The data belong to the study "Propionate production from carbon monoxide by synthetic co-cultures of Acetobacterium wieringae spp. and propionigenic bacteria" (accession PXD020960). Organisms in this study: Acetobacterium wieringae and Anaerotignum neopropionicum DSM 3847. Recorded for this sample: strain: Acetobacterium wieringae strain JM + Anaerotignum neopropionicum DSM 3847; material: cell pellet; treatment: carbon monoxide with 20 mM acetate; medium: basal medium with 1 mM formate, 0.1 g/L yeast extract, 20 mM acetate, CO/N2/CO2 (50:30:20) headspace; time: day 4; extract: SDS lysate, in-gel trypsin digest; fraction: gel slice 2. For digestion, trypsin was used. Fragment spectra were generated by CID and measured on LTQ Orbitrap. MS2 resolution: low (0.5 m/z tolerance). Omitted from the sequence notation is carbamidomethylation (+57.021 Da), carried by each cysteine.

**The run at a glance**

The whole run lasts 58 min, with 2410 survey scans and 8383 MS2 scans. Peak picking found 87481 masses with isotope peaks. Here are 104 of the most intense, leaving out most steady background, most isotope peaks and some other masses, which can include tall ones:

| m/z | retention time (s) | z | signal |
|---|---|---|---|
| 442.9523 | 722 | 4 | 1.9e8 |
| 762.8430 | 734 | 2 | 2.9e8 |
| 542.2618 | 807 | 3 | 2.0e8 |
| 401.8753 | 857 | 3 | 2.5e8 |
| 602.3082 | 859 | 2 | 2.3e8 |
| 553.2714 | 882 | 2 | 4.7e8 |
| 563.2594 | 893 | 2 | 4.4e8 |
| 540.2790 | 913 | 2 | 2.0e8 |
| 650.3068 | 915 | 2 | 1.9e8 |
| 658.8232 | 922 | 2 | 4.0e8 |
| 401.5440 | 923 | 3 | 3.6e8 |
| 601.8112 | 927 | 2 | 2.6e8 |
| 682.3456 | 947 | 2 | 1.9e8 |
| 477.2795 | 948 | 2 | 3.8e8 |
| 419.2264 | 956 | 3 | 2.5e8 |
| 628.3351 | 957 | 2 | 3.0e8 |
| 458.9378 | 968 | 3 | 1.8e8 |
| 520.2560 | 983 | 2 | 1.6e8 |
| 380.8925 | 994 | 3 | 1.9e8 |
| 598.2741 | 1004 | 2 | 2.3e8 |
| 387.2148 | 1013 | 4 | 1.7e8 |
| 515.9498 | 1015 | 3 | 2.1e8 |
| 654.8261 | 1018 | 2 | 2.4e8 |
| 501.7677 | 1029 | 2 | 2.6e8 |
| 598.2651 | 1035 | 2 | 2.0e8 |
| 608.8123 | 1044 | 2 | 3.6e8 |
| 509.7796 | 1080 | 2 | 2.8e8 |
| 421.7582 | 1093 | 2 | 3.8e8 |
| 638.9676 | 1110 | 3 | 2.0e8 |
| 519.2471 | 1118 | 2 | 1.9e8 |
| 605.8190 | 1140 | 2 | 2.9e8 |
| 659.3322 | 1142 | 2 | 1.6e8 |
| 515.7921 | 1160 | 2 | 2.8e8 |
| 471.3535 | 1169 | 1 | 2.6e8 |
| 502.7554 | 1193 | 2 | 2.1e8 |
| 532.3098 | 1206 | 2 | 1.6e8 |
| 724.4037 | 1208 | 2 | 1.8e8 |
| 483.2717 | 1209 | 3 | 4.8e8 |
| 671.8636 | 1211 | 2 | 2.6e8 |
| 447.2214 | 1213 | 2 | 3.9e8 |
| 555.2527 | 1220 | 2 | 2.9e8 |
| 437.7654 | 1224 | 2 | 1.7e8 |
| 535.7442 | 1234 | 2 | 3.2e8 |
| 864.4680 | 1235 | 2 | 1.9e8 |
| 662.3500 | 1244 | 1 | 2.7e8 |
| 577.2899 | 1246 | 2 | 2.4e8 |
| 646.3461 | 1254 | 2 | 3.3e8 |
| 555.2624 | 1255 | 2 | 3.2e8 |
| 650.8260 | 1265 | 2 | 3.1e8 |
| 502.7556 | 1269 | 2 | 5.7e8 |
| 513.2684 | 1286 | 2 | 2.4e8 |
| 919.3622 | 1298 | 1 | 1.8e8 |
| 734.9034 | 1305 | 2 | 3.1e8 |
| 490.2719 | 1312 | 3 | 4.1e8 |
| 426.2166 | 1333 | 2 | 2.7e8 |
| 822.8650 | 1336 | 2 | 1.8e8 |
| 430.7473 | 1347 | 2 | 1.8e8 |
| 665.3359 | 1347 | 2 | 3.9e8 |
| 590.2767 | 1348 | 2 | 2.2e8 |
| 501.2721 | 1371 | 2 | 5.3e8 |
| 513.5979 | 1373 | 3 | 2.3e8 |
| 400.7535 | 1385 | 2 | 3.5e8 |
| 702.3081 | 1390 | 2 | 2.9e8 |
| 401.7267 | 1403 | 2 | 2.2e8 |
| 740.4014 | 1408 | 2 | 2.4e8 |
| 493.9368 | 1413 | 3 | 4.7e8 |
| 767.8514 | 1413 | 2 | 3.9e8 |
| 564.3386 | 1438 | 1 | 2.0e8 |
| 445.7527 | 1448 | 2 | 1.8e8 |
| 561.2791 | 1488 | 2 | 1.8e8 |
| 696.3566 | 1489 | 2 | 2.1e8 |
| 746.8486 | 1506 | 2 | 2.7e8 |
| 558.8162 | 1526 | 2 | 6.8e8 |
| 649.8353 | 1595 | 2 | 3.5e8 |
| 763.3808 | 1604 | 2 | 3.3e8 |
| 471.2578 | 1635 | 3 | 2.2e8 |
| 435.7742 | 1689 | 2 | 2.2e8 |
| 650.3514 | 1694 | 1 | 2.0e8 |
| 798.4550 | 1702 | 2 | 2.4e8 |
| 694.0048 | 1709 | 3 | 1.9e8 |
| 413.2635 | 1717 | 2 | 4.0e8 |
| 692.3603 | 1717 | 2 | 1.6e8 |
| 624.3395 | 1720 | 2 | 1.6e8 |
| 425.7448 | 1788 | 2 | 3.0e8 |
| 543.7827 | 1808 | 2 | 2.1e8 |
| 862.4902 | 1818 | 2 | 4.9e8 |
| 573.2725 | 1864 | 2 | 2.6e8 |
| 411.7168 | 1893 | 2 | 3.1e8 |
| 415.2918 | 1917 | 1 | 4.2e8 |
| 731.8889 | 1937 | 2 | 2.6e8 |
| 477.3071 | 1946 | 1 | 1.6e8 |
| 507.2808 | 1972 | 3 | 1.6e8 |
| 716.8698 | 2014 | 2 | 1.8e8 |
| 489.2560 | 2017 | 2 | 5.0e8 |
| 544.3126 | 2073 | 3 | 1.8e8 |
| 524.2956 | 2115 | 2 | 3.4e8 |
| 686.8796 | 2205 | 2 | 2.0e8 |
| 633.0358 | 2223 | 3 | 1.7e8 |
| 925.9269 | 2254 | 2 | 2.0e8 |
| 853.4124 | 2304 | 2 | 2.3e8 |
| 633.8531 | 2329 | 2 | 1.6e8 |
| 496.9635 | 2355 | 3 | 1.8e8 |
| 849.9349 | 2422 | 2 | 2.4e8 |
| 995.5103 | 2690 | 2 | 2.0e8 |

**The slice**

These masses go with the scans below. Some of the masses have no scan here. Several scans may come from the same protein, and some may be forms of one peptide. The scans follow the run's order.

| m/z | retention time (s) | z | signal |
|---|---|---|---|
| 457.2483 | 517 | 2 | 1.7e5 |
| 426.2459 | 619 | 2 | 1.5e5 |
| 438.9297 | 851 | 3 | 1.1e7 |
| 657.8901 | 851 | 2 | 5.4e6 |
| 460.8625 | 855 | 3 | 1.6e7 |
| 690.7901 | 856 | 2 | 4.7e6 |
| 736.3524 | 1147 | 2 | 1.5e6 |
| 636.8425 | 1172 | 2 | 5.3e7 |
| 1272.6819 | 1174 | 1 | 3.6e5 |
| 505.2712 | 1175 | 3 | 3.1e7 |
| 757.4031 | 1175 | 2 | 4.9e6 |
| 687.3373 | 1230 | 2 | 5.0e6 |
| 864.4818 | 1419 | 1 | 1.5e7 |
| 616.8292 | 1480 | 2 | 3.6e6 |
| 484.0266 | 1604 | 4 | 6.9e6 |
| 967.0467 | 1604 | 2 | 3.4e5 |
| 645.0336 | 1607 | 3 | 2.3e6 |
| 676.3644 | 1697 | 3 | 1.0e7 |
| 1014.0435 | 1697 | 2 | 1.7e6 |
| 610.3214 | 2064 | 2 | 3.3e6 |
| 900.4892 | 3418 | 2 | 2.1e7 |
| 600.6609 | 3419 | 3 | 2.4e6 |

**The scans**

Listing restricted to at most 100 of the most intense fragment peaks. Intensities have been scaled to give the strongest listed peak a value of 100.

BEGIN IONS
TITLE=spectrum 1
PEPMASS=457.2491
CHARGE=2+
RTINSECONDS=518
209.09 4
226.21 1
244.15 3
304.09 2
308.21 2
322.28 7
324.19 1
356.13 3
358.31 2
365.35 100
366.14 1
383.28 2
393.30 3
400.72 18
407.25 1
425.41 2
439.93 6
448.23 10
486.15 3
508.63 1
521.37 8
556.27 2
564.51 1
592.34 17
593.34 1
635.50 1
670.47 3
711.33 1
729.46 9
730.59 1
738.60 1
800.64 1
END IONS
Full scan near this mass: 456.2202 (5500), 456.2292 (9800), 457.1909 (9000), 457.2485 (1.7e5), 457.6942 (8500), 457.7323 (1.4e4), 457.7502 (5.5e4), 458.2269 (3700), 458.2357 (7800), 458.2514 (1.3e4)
Proposed sequence: IAHAYNPK (secure)
Source protein: L-methionine gamma-lyase (mdeA_2, A0A136WBI1, Anaerotignum neopropionicum)
Explained peaks: {"244.15": "y2", "322.28": "b3", "358.31": "y3", "365.35": "y6 2+", "393.30": "b4", "400.72": "y7 2+", "448.23": "prec-H2O 2+", "521.37": "y4", "592.34": "y5", "593.34": "y5 M+1", "670.47": "b6", "729.46": "y6", "730.59": "y6 M+1"}

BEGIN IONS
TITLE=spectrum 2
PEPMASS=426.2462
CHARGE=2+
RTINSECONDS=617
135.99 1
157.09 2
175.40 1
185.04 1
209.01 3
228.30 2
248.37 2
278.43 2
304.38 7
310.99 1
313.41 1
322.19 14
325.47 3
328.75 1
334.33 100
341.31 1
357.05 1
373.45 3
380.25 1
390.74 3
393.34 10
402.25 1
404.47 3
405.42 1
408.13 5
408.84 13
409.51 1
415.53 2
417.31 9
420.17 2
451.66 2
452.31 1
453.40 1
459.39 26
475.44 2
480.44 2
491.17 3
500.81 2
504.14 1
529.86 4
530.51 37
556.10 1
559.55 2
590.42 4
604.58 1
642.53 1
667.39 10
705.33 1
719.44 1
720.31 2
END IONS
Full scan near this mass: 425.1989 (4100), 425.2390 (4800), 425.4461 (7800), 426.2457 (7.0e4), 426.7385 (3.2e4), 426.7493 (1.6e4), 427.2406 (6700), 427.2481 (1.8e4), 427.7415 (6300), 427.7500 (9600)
Proposed sequence: AIHAGNIR (secure)
Source protein: L-methionine gamma-lyase (mdeA_2, A0A136WBI1, Anaerotignum neopropionicum)
Explained peaks: {"304.38": "b3-H2O", "322.19": "b3", "334.33": "y6 2+", "390.74": "y7 2+", "393.34": "b4", "417.31": "prec-H2O 2+", "459.39": "y4", "530.51": "y5", "667.39": "y6"}

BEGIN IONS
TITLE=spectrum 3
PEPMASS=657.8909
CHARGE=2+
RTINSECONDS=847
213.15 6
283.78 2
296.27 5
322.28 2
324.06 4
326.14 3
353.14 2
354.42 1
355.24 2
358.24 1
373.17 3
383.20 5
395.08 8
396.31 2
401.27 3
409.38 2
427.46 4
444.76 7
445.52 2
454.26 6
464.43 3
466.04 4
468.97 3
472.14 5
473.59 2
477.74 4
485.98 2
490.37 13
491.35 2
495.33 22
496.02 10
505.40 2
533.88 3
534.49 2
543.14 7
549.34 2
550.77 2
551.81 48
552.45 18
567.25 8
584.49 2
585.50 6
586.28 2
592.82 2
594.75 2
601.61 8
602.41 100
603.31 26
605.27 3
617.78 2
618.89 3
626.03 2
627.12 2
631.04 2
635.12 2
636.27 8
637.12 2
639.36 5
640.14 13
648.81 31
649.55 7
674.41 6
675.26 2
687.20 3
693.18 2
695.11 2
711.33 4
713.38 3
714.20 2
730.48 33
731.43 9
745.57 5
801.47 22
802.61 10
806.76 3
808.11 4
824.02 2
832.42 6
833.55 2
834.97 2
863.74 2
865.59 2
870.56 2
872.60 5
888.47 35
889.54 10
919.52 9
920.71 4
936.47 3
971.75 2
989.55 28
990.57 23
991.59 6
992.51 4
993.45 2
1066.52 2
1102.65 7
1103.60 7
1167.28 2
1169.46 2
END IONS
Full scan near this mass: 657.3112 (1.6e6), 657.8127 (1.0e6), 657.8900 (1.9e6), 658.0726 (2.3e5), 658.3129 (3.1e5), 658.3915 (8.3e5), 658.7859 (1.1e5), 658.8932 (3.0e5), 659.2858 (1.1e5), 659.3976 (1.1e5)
Proposed sequence: LVITSAKPQTTR (secure)
Source protein: GTPase Era (era, A0ABY6HBR3)
Explained peaks: {"213.15": "b2", "401.27": "y7 2+", "444.76": "y8 2+", "495.33": "y9 2+", "505.40": "y4", "551.81": "y10 2+", "567.25": "b6-H2O", "602.41": "y5", "603.31": "y5 M+1", "648.81": "prec-H2O 2+", "730.48": "y6", "731.43": "y6 M+1", "801.47": "y7", "802.61": "y7 M+1", "870.56": "y8-H2O", "888.47": "y8", "889.54": "y8 M+1", "989.55": "y9", "1102.65": "y10"}

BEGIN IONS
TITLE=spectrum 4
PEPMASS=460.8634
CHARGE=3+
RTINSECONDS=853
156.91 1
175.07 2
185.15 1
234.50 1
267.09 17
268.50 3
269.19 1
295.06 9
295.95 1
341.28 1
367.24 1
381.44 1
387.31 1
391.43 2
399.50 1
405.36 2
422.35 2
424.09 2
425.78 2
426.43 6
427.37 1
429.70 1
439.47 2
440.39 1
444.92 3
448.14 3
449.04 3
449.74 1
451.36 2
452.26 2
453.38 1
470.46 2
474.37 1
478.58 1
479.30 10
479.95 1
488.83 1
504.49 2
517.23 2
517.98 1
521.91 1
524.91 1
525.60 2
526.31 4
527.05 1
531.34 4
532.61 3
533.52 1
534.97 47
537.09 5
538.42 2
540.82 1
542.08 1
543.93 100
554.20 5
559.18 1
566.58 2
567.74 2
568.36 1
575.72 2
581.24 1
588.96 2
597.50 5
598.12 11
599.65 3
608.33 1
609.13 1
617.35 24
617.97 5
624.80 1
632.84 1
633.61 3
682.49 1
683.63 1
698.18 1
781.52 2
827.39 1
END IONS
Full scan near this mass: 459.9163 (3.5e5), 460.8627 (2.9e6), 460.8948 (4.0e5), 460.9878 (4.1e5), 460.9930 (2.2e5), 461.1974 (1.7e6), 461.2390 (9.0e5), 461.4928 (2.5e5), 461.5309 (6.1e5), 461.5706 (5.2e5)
Proposed sequence: FFENCEQGGHR (secure)
Source protein: L-methionine gamma-lyase (mdeA_2, A0A136WBI1, Anaerotignum neopropionicum)
Explained peaks: {"267.09": "a2", "295.06": "b2", "424.09": "b3", "479.30": "y8 2+", "526.31": "b9-H2O 2+", "534.97": "b9 2+", "543.93": "y9 2+", "554.20": "y5", "617.35": "y10 2+"}

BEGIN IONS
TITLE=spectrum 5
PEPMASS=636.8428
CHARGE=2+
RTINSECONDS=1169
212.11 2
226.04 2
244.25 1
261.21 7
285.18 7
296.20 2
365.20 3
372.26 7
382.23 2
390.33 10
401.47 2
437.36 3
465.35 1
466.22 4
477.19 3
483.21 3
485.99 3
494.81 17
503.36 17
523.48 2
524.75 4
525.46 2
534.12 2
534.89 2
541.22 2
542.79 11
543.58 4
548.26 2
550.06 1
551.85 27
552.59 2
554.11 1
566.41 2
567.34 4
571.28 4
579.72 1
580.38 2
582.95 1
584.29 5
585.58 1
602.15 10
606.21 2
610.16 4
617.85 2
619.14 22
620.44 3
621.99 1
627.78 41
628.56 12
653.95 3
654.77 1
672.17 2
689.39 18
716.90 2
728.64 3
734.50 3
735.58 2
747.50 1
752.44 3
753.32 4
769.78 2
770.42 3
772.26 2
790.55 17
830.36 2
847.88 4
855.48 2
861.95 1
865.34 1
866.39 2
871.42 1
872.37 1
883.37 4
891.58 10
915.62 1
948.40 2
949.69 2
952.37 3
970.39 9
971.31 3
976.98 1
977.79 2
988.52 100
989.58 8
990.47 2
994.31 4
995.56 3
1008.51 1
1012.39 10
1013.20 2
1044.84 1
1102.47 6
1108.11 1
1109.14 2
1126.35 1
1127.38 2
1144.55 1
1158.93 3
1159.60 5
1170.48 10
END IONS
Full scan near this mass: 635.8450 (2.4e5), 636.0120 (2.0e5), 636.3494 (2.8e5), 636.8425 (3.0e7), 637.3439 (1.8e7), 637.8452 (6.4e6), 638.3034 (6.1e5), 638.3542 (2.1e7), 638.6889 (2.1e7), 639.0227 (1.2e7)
Proposed sequence: LGNPTTSVLENK (secure)
Source protein: L-methionine gamma-lyase (mdeA_2, A0A136WBI1, Anaerotignum neopropionicum)
Explained peaks: {"261.21": "y2", "285.18": "b3", "365.20": "b4-NH3", "372.26": "y3-H2O", "390.33": "y3", "466.22": "b5-NH3", "483.21": "b5", "494.81": "y9 2+", "503.36": "y4", "542.79": "y10-H2O 2+", "551.85": "y10 2+", "566.41": "b6-H2O", "567.34": "b6-NH3", "602.15": "y5", "627.78": "prec-H2O 2+", "689.39": "y6", "752.44": "b8-H2O", "753.32": "b8-NH3", "770.42": "b8", "790.55": "y7", "866.39": "b9-NH3", "883.37": "b9", "891.58": "y8", "970.39": "y9-H2O", "971.31": "y9-H2O M+1", "988.52": "y9", "989.58": "y9 M+1", "995.56": "b10-NH3", "1012.39": "b10", "1013.20": "b10 M+1", "1102.47": "y10", "1159.60": "y11"}

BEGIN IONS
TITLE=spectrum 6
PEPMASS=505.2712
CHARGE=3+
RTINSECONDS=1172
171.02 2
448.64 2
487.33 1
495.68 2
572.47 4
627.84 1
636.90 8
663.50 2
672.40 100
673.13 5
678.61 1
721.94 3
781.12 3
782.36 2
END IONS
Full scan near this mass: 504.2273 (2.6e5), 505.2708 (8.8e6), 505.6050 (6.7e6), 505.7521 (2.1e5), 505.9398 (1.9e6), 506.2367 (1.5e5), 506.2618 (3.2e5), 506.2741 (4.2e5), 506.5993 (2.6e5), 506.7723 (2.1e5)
Proposed sequence: AVAEFLAGHDKVEK (probable)
Source protein: L-methionine gamma-lyase (mdeA_2, A0A136WBI1, Anaerotignum neopropionicum)
Explained peaks: {"171.02": "b2", "572.47": "y10 2+", "636.90": "y11 2+", "672.40": "y12 2+", "721.94": "y13 2+"}

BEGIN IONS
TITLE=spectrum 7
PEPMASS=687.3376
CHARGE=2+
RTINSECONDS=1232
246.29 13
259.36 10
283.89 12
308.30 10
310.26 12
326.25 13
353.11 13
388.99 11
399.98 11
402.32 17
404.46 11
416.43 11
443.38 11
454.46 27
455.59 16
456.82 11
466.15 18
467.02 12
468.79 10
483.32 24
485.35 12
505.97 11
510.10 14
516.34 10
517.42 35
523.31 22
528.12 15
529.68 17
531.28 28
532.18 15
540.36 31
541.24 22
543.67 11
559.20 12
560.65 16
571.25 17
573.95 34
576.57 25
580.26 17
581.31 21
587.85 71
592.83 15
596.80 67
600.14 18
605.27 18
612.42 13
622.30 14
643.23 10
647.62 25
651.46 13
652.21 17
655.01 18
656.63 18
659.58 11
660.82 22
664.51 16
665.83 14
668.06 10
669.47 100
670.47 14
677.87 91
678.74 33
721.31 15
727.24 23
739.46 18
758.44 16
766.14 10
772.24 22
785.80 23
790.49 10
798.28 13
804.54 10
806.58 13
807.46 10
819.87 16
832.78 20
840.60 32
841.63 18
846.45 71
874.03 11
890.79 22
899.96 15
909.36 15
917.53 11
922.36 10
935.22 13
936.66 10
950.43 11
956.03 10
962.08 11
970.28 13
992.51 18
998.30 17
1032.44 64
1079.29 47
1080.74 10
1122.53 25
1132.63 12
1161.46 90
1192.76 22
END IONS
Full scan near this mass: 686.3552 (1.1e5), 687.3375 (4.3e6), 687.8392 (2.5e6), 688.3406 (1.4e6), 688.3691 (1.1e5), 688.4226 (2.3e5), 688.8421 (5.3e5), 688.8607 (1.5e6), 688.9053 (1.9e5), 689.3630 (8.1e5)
Proposed sequence: VIEDAAQAHGSLY (secure)
Source protein: DegT/DnrJ/EryC1/StrS family aminotransferase (FXB42_16020, A0A5D0WIC0)
Explained peaks: {"528.12": "b5", "540.36": "b11 2+", "581.31": "b6-H2O or y11 2+", "596.80": "b12 2+", "677.87": "prec-H2O 2+", "727.24": "b7", "798.28": "b8", "846.45": "y8", "917.53": "y9 or b9-H2O", "992.51": "b10", "1032.44": "y10", "1079.29": "b11", "1161.46": "y11"}

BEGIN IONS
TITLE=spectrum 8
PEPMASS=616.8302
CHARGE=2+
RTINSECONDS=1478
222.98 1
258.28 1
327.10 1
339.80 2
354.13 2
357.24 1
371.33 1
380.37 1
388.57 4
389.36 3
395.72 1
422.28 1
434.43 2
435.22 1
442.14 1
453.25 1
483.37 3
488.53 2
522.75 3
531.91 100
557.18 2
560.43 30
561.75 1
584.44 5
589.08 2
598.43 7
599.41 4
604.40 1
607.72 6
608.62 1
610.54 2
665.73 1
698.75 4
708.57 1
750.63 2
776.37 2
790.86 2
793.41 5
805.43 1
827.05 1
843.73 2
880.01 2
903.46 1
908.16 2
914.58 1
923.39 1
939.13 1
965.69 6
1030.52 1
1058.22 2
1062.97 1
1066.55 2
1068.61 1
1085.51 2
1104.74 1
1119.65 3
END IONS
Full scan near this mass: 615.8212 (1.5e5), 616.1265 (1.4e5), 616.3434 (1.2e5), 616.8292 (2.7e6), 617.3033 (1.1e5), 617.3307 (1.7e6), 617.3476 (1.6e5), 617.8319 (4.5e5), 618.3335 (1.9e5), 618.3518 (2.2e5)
Proposed sequence: IGPGDQYILEK (secure)
Source protein: GTPase Era (era, A0ABY6HBR3)
Explained peaks: {"483.37": "y8 2+", "531.91": "y9 2+", "560.43": "y10 2+", "793.41": "y6", "965.69": "y8", "1119.65": "y10"}

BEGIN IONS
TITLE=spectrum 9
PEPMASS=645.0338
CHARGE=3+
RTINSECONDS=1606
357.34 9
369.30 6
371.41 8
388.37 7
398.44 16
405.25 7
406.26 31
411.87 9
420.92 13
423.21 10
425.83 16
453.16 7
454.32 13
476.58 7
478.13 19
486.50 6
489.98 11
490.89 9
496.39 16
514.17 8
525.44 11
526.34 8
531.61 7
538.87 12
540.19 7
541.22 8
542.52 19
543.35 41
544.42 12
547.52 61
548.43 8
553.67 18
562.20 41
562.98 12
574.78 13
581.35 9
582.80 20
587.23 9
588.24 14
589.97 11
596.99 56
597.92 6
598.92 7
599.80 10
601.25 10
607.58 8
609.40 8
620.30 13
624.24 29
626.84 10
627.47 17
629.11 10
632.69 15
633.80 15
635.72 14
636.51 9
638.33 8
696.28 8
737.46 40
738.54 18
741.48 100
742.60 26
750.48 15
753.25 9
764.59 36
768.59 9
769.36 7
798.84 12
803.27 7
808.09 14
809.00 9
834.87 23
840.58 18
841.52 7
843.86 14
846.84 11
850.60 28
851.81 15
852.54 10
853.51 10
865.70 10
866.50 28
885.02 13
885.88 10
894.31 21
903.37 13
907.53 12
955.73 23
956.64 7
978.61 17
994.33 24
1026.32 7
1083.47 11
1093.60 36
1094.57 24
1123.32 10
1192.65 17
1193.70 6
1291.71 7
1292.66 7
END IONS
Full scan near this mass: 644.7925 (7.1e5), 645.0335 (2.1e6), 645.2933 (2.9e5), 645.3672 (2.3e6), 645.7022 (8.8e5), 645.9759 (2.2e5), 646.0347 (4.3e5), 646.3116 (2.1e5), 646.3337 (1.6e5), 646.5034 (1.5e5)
Proposed sequence: LQRPLELGADVVVHSATK (secure)
Source protein: L-methionine gamma-lyase (mdeA_2, A0A136WBI1, Anaerotignum neopropionicum)
Explained peaks: {"369.30": "b6 2+", "371.41": "y7 2+", "388.37": "y4-H2O", "406.26": "y4", "420.92": "y8 2+", "425.83": "b7 2+", "454.32": "b8 2+", "489.98": "b9 2+", "542.52": "y11 2+", "543.35": "y5", "544.42": "y5 M+1", "547.52": "b10 2+", "596.99": "b11 2+", "598.92": "y12 2+", "737.46": "b6", "738.54": "b6 M+1", "741.48": "y7", "742.60": "y7 M+1", "764.59": "b14 2+", "768.59": "y15 2+", "808.09": "b15 2+", "840.58": "y8", "841.52": "y8 M+1", "850.60": "b7", "894.31": "b17 2+", "907.53": "b8", "978.61": "b9", "1093.60": "b10", "1094.57": "b10 M+1", "1192.65": "b11", "1193.70": "b11 M+1", "1291.71": "b12"}

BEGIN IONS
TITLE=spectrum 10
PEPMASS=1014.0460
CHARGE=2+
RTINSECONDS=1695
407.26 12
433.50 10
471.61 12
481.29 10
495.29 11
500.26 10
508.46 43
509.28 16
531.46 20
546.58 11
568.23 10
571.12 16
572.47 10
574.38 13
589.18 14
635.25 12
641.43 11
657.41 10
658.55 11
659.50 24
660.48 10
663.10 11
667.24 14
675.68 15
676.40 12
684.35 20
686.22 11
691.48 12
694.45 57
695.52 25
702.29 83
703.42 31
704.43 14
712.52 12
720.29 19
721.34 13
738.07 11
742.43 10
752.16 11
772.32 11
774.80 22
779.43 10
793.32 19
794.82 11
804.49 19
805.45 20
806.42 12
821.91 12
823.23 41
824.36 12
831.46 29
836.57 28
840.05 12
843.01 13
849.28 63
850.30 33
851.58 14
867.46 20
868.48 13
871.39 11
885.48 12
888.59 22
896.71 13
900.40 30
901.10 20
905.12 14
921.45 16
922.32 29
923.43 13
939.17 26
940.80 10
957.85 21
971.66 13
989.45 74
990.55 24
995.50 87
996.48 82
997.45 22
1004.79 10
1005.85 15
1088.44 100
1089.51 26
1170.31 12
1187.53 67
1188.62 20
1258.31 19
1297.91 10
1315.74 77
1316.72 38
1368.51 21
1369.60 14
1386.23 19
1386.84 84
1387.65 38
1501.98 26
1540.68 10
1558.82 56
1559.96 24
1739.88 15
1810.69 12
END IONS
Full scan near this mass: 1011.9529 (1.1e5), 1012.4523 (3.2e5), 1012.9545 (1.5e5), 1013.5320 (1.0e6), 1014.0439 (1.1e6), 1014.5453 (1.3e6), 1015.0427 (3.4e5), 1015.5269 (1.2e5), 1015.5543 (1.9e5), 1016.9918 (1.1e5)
Proposed sequence: NLGALGDAGAVVTNDKELAAK (secure)
Source protein: DegT/DnrJ/EryC1/StrS family aminotransferase (FXB42_16020, A0A5D0WIC0)
Explained peaks: {"531.46": "y5", "641.43": "b7 or y6-H2O", "658.55": "y13 2+", "659.50": "y6", "660.48": "y6 M+1", "684.35": "a8", "712.52": "b8", "836.57": "y17 2+", "871.39": "y8-NH3", "888.59": "y8", "900.40": "y19 2+", "921.45": "b11-H2O", "989.45": "y9", "990.55": "y9 M+1", "1088.44": "y10", "1089.51": "y10 M+1", "1187.53": "y11", "1188.62": "y11 M+1", "1315.74": "y13", "1316.72": "y13 M+1", "1368.51": "b15", "1369.60": "b15 M+1", "1386.84": "y14", "1387.65": "y14 M+1", "1558.82": "y16", "1559.96": "y16 M+1"}

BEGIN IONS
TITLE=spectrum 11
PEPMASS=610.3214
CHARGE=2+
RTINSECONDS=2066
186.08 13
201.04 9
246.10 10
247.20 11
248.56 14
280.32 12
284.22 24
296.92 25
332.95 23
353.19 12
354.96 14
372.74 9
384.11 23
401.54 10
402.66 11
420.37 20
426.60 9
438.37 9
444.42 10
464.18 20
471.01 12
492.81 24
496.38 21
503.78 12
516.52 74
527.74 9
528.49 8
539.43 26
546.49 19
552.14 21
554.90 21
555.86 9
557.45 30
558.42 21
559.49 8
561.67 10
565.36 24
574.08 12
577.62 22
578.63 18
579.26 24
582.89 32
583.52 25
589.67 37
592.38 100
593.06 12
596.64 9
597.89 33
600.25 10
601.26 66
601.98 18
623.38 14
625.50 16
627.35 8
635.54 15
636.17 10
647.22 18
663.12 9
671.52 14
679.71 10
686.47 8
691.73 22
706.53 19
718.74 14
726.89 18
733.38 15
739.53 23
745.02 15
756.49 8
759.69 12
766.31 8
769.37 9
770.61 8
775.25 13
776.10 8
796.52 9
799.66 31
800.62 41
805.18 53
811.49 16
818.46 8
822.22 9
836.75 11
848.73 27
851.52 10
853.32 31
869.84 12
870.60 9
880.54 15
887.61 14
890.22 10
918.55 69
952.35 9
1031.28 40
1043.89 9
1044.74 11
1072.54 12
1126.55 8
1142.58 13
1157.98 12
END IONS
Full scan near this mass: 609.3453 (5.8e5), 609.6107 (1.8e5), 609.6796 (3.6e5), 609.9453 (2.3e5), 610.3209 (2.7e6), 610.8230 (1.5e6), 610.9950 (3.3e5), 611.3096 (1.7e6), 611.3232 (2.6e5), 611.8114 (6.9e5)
Proposed sequence: STLLNNIMGEK (secure)
Source protein: GTPase Era (era, A0ABY6HBR3)
Explained peaks: {"332.95": "y3", "464.18": "y4", "516.52": "y9 2+", "601.26": "prec-H2O 2+", "805.18": "y7", "918.55": "y8", "1031.28": "y9"}

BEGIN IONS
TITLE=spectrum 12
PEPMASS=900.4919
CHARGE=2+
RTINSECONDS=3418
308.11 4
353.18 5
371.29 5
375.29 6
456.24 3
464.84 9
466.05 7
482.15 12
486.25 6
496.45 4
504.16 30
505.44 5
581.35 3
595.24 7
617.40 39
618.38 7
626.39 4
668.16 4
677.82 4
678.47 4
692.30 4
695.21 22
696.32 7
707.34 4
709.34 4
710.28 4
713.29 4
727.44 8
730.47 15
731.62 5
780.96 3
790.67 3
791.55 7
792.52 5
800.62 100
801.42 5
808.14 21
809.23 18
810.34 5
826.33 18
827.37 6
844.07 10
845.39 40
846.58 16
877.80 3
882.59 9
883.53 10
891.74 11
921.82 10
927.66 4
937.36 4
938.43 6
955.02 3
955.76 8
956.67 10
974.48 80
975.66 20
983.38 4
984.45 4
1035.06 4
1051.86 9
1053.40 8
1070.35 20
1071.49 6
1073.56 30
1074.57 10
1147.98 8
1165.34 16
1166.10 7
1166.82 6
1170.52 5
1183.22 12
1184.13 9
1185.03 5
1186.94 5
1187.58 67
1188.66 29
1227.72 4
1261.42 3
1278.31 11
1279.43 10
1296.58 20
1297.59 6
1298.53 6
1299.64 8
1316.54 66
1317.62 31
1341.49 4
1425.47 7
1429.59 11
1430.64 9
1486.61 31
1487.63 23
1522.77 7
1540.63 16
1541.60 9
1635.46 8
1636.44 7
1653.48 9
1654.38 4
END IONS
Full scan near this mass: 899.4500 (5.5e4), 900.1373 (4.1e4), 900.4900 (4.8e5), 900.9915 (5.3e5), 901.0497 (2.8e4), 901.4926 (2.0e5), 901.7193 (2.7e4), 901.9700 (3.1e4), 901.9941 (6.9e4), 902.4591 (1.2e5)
Proposed sequence: ISIGLENVEDIIEDLK (secure)
Source protein: L-methionine gamma-lyase (mdeA_2, A0A136WBI1, Anaerotignum neopropionicum)
Explained peaks: {"353.18": "b4-H2O", "371.29": "b4", "375.29": "y3", "456.24": "a5", "486.25": "y4-H2O", "504.16": "y4", "595.24": "b6-H2O", "617.40": "y5", "618.38": "y5 M+1", "709.34": "b7-H2O", "713.29": "y6-NH3", "727.44": "b7", "730.47": "y6", "731.62": "y6 M+1", "800.62": "y14 2+", "826.33": "b8", "844.07": "y15 2+", "845.39": "y7", "846.58": "y7 M+1", "937.36": "b9-H2O", "938.43": "b9-NH3", "974.48": "y8", "975.66": "y8 M+1", "1053.40": "b10-NH3", "1070.35": "b10", "1071.49": "b10 M+1", "1073.56": "y9", "1074.57": "y9 M+1", "1170.52": "y10-NH3", "1187.58": "y10", "1188.66": "y10 M+1", "1296.58": "b12", "1297.59": "b12 M+1", "1316.54": "y11", "1317.62": "y11 M+1", "1425.47": "b13", "1429.59": "y12", "1430.64": "y12 M+1", "1486.61": "y13", "1487.63": "y13 M+1", "1522.77": "b14-H2O", "1540.63": "b14", "1541.60": "b14 M+1"}

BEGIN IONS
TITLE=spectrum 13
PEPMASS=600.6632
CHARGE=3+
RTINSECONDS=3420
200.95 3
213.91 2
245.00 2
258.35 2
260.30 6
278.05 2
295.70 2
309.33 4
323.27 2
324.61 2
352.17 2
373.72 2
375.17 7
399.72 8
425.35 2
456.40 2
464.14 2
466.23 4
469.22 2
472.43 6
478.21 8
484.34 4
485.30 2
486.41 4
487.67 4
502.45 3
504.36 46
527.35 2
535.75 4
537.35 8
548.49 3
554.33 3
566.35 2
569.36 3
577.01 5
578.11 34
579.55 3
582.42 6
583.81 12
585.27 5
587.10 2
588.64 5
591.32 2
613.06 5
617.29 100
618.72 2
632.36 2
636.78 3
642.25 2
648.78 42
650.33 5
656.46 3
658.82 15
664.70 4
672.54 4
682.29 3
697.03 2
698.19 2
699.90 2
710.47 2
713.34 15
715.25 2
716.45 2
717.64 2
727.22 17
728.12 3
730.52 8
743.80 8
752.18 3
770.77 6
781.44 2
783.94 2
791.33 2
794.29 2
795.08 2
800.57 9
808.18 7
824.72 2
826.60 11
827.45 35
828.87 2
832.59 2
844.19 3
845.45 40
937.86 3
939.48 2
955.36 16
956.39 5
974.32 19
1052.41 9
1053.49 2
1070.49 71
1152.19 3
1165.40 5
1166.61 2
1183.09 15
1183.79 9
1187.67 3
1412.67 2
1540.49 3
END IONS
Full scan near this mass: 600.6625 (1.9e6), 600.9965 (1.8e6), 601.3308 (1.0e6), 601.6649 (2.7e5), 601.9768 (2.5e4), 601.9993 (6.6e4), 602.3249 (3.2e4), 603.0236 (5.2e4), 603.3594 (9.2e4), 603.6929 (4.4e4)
Same neutral mass as scan 12, in a different charge state and at about the same time. The peaks in common include scan 12's y4, y5, y6, y7, y8, y10, y14 2+ and y15 2+.
Proposed sequence: ISIGLENVEDIIEDLK (secure)
Source protein: L-methionine gamma-lyase (mdeA_2, A0A136WBI1, Anaerotignum neopropionicum)
Explained peaks: {"200.95": "b2", "260.30": "y2", "375.17": "y3", "466.23": "b5-H2O", "478.21": "b9 2+", "484.34": "b5", "487.67": "y8 2+", "504.36": "y4", "535.75": "b10 2+", "537.35": "y9 2+", "617.29": "y5", "648.78": "b12 2+", "658.82": "y11 2+", "713.34": "b13 2+ or y6-NH3", "727.22": "b7", "728.12": "b7 M+1", "730.52": "y6", "743.80": "y13 2+", "800.57": "y14 2+", "826.60": "b8", "827.45": "b15 2+", "844.19": "y15 2+", "845.45": "y7", "955.36": "b9", "956.39": "b9 M+1", "974.32": "y8", "1052.41": "b10-H2O", "1070.49": "b10", "1183.79": "b11", "1187.67": "y10"}

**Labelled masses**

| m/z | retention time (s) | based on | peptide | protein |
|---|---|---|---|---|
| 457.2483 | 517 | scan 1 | IAHAYNPK | L-methionine gamma-lyase (A0A136WBI1) |
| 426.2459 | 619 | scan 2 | AIHAGNIR | L-methionine gamma-lyase (A0A136WBI1) |
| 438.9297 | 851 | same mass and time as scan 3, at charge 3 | LVITSAKPQTTR | era |
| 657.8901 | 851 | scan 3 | LVITSAKPQTTR | era |
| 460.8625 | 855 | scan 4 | FFENCEQGGHR | L-methionine gamma-lyase (A0A136WBI1) |
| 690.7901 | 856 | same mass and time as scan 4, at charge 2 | FFENCEQGGHR | L-methionine gamma-lyase (A0A136WBI1) |
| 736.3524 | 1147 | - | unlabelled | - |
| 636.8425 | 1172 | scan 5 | LGNPTTSVLENK | L-methionine gamma-lyase (A0A136WBI1) |
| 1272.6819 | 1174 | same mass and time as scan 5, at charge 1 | LGNPTTSVLENK | L-methionine gamma-lyase (A0A136WBI1) |
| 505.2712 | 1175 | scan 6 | AVAEFLAGHDKVEK | L-methionine gamma-lyase (A0A136WBI1) |
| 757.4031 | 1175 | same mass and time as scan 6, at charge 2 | AVAEFLAGHDKVEK | L-methionine gamma-lyase (A0A136WBI1) |
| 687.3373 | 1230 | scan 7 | VIEDAAQAHGSLY | DegT/DnrJ/EryC1/StrS family aminotransferase (A0A5D0WIC0) |
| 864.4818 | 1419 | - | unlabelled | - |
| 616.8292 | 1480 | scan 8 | IGPGDQYILEK | era |
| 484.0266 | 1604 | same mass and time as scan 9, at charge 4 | LQRPLELGADVVVHSATK | L-methionine gamma-lyase (A0A136WBI1) |
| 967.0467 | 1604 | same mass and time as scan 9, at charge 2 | LQRPLELGADVVVHSATK | L-methionine gamma-lyase (A0A136WBI1) |
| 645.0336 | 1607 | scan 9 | LQRPLELGADVVVHSATK | L-methionine gamma-lyase (A0A136WBI1) |
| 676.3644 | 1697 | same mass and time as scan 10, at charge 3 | NLGALGDAGAVVTNDKELAAK | DegT/DnrJ/EryC1/StrS family aminotransferase (A0A5D0WIC0) |
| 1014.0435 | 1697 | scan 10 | NLGALGDAGAVVTNDKELAAK | DegT/DnrJ/EryC1/StrS family aminotransferase (A0A5D0WIC0) |
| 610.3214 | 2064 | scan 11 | STLLNNIMGEK | era |
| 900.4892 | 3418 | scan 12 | ISIGLENVEDIIEDLK | L-methionine gamma-lyase (A0A136WBI1) |
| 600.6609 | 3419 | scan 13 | ISIGLENVEDIIEDLK | L-methionine gamma-lyase (A0A136WBI1) |

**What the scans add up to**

- Scans 1, 2, 4, 5, 6, 9, 12 and 13: 7 peptides of L-methionine gamma-lyase (mdeA_2, A0A136WBI1, Anaerotignum neopropionicum). These scans cover residues 12-19, 37-47, 60-71, 173-180, 194-211, 275-288 and 376-391 of its 397 residues.
- Scans 3, 8 and 11: 3 peptides of GTPase Era (era, A0ABY6HBR3). These scans cover residues 21-43 and 100-110 of its 298 residues.
- Scans 7 and 10: 2 peptides of DegT/DnrJ/EryC1/StrS family aminotransferase (FXB42_16020, A0A5D0WIC0). These scans cover residues 154-166 and 187-207 of its 365 residues.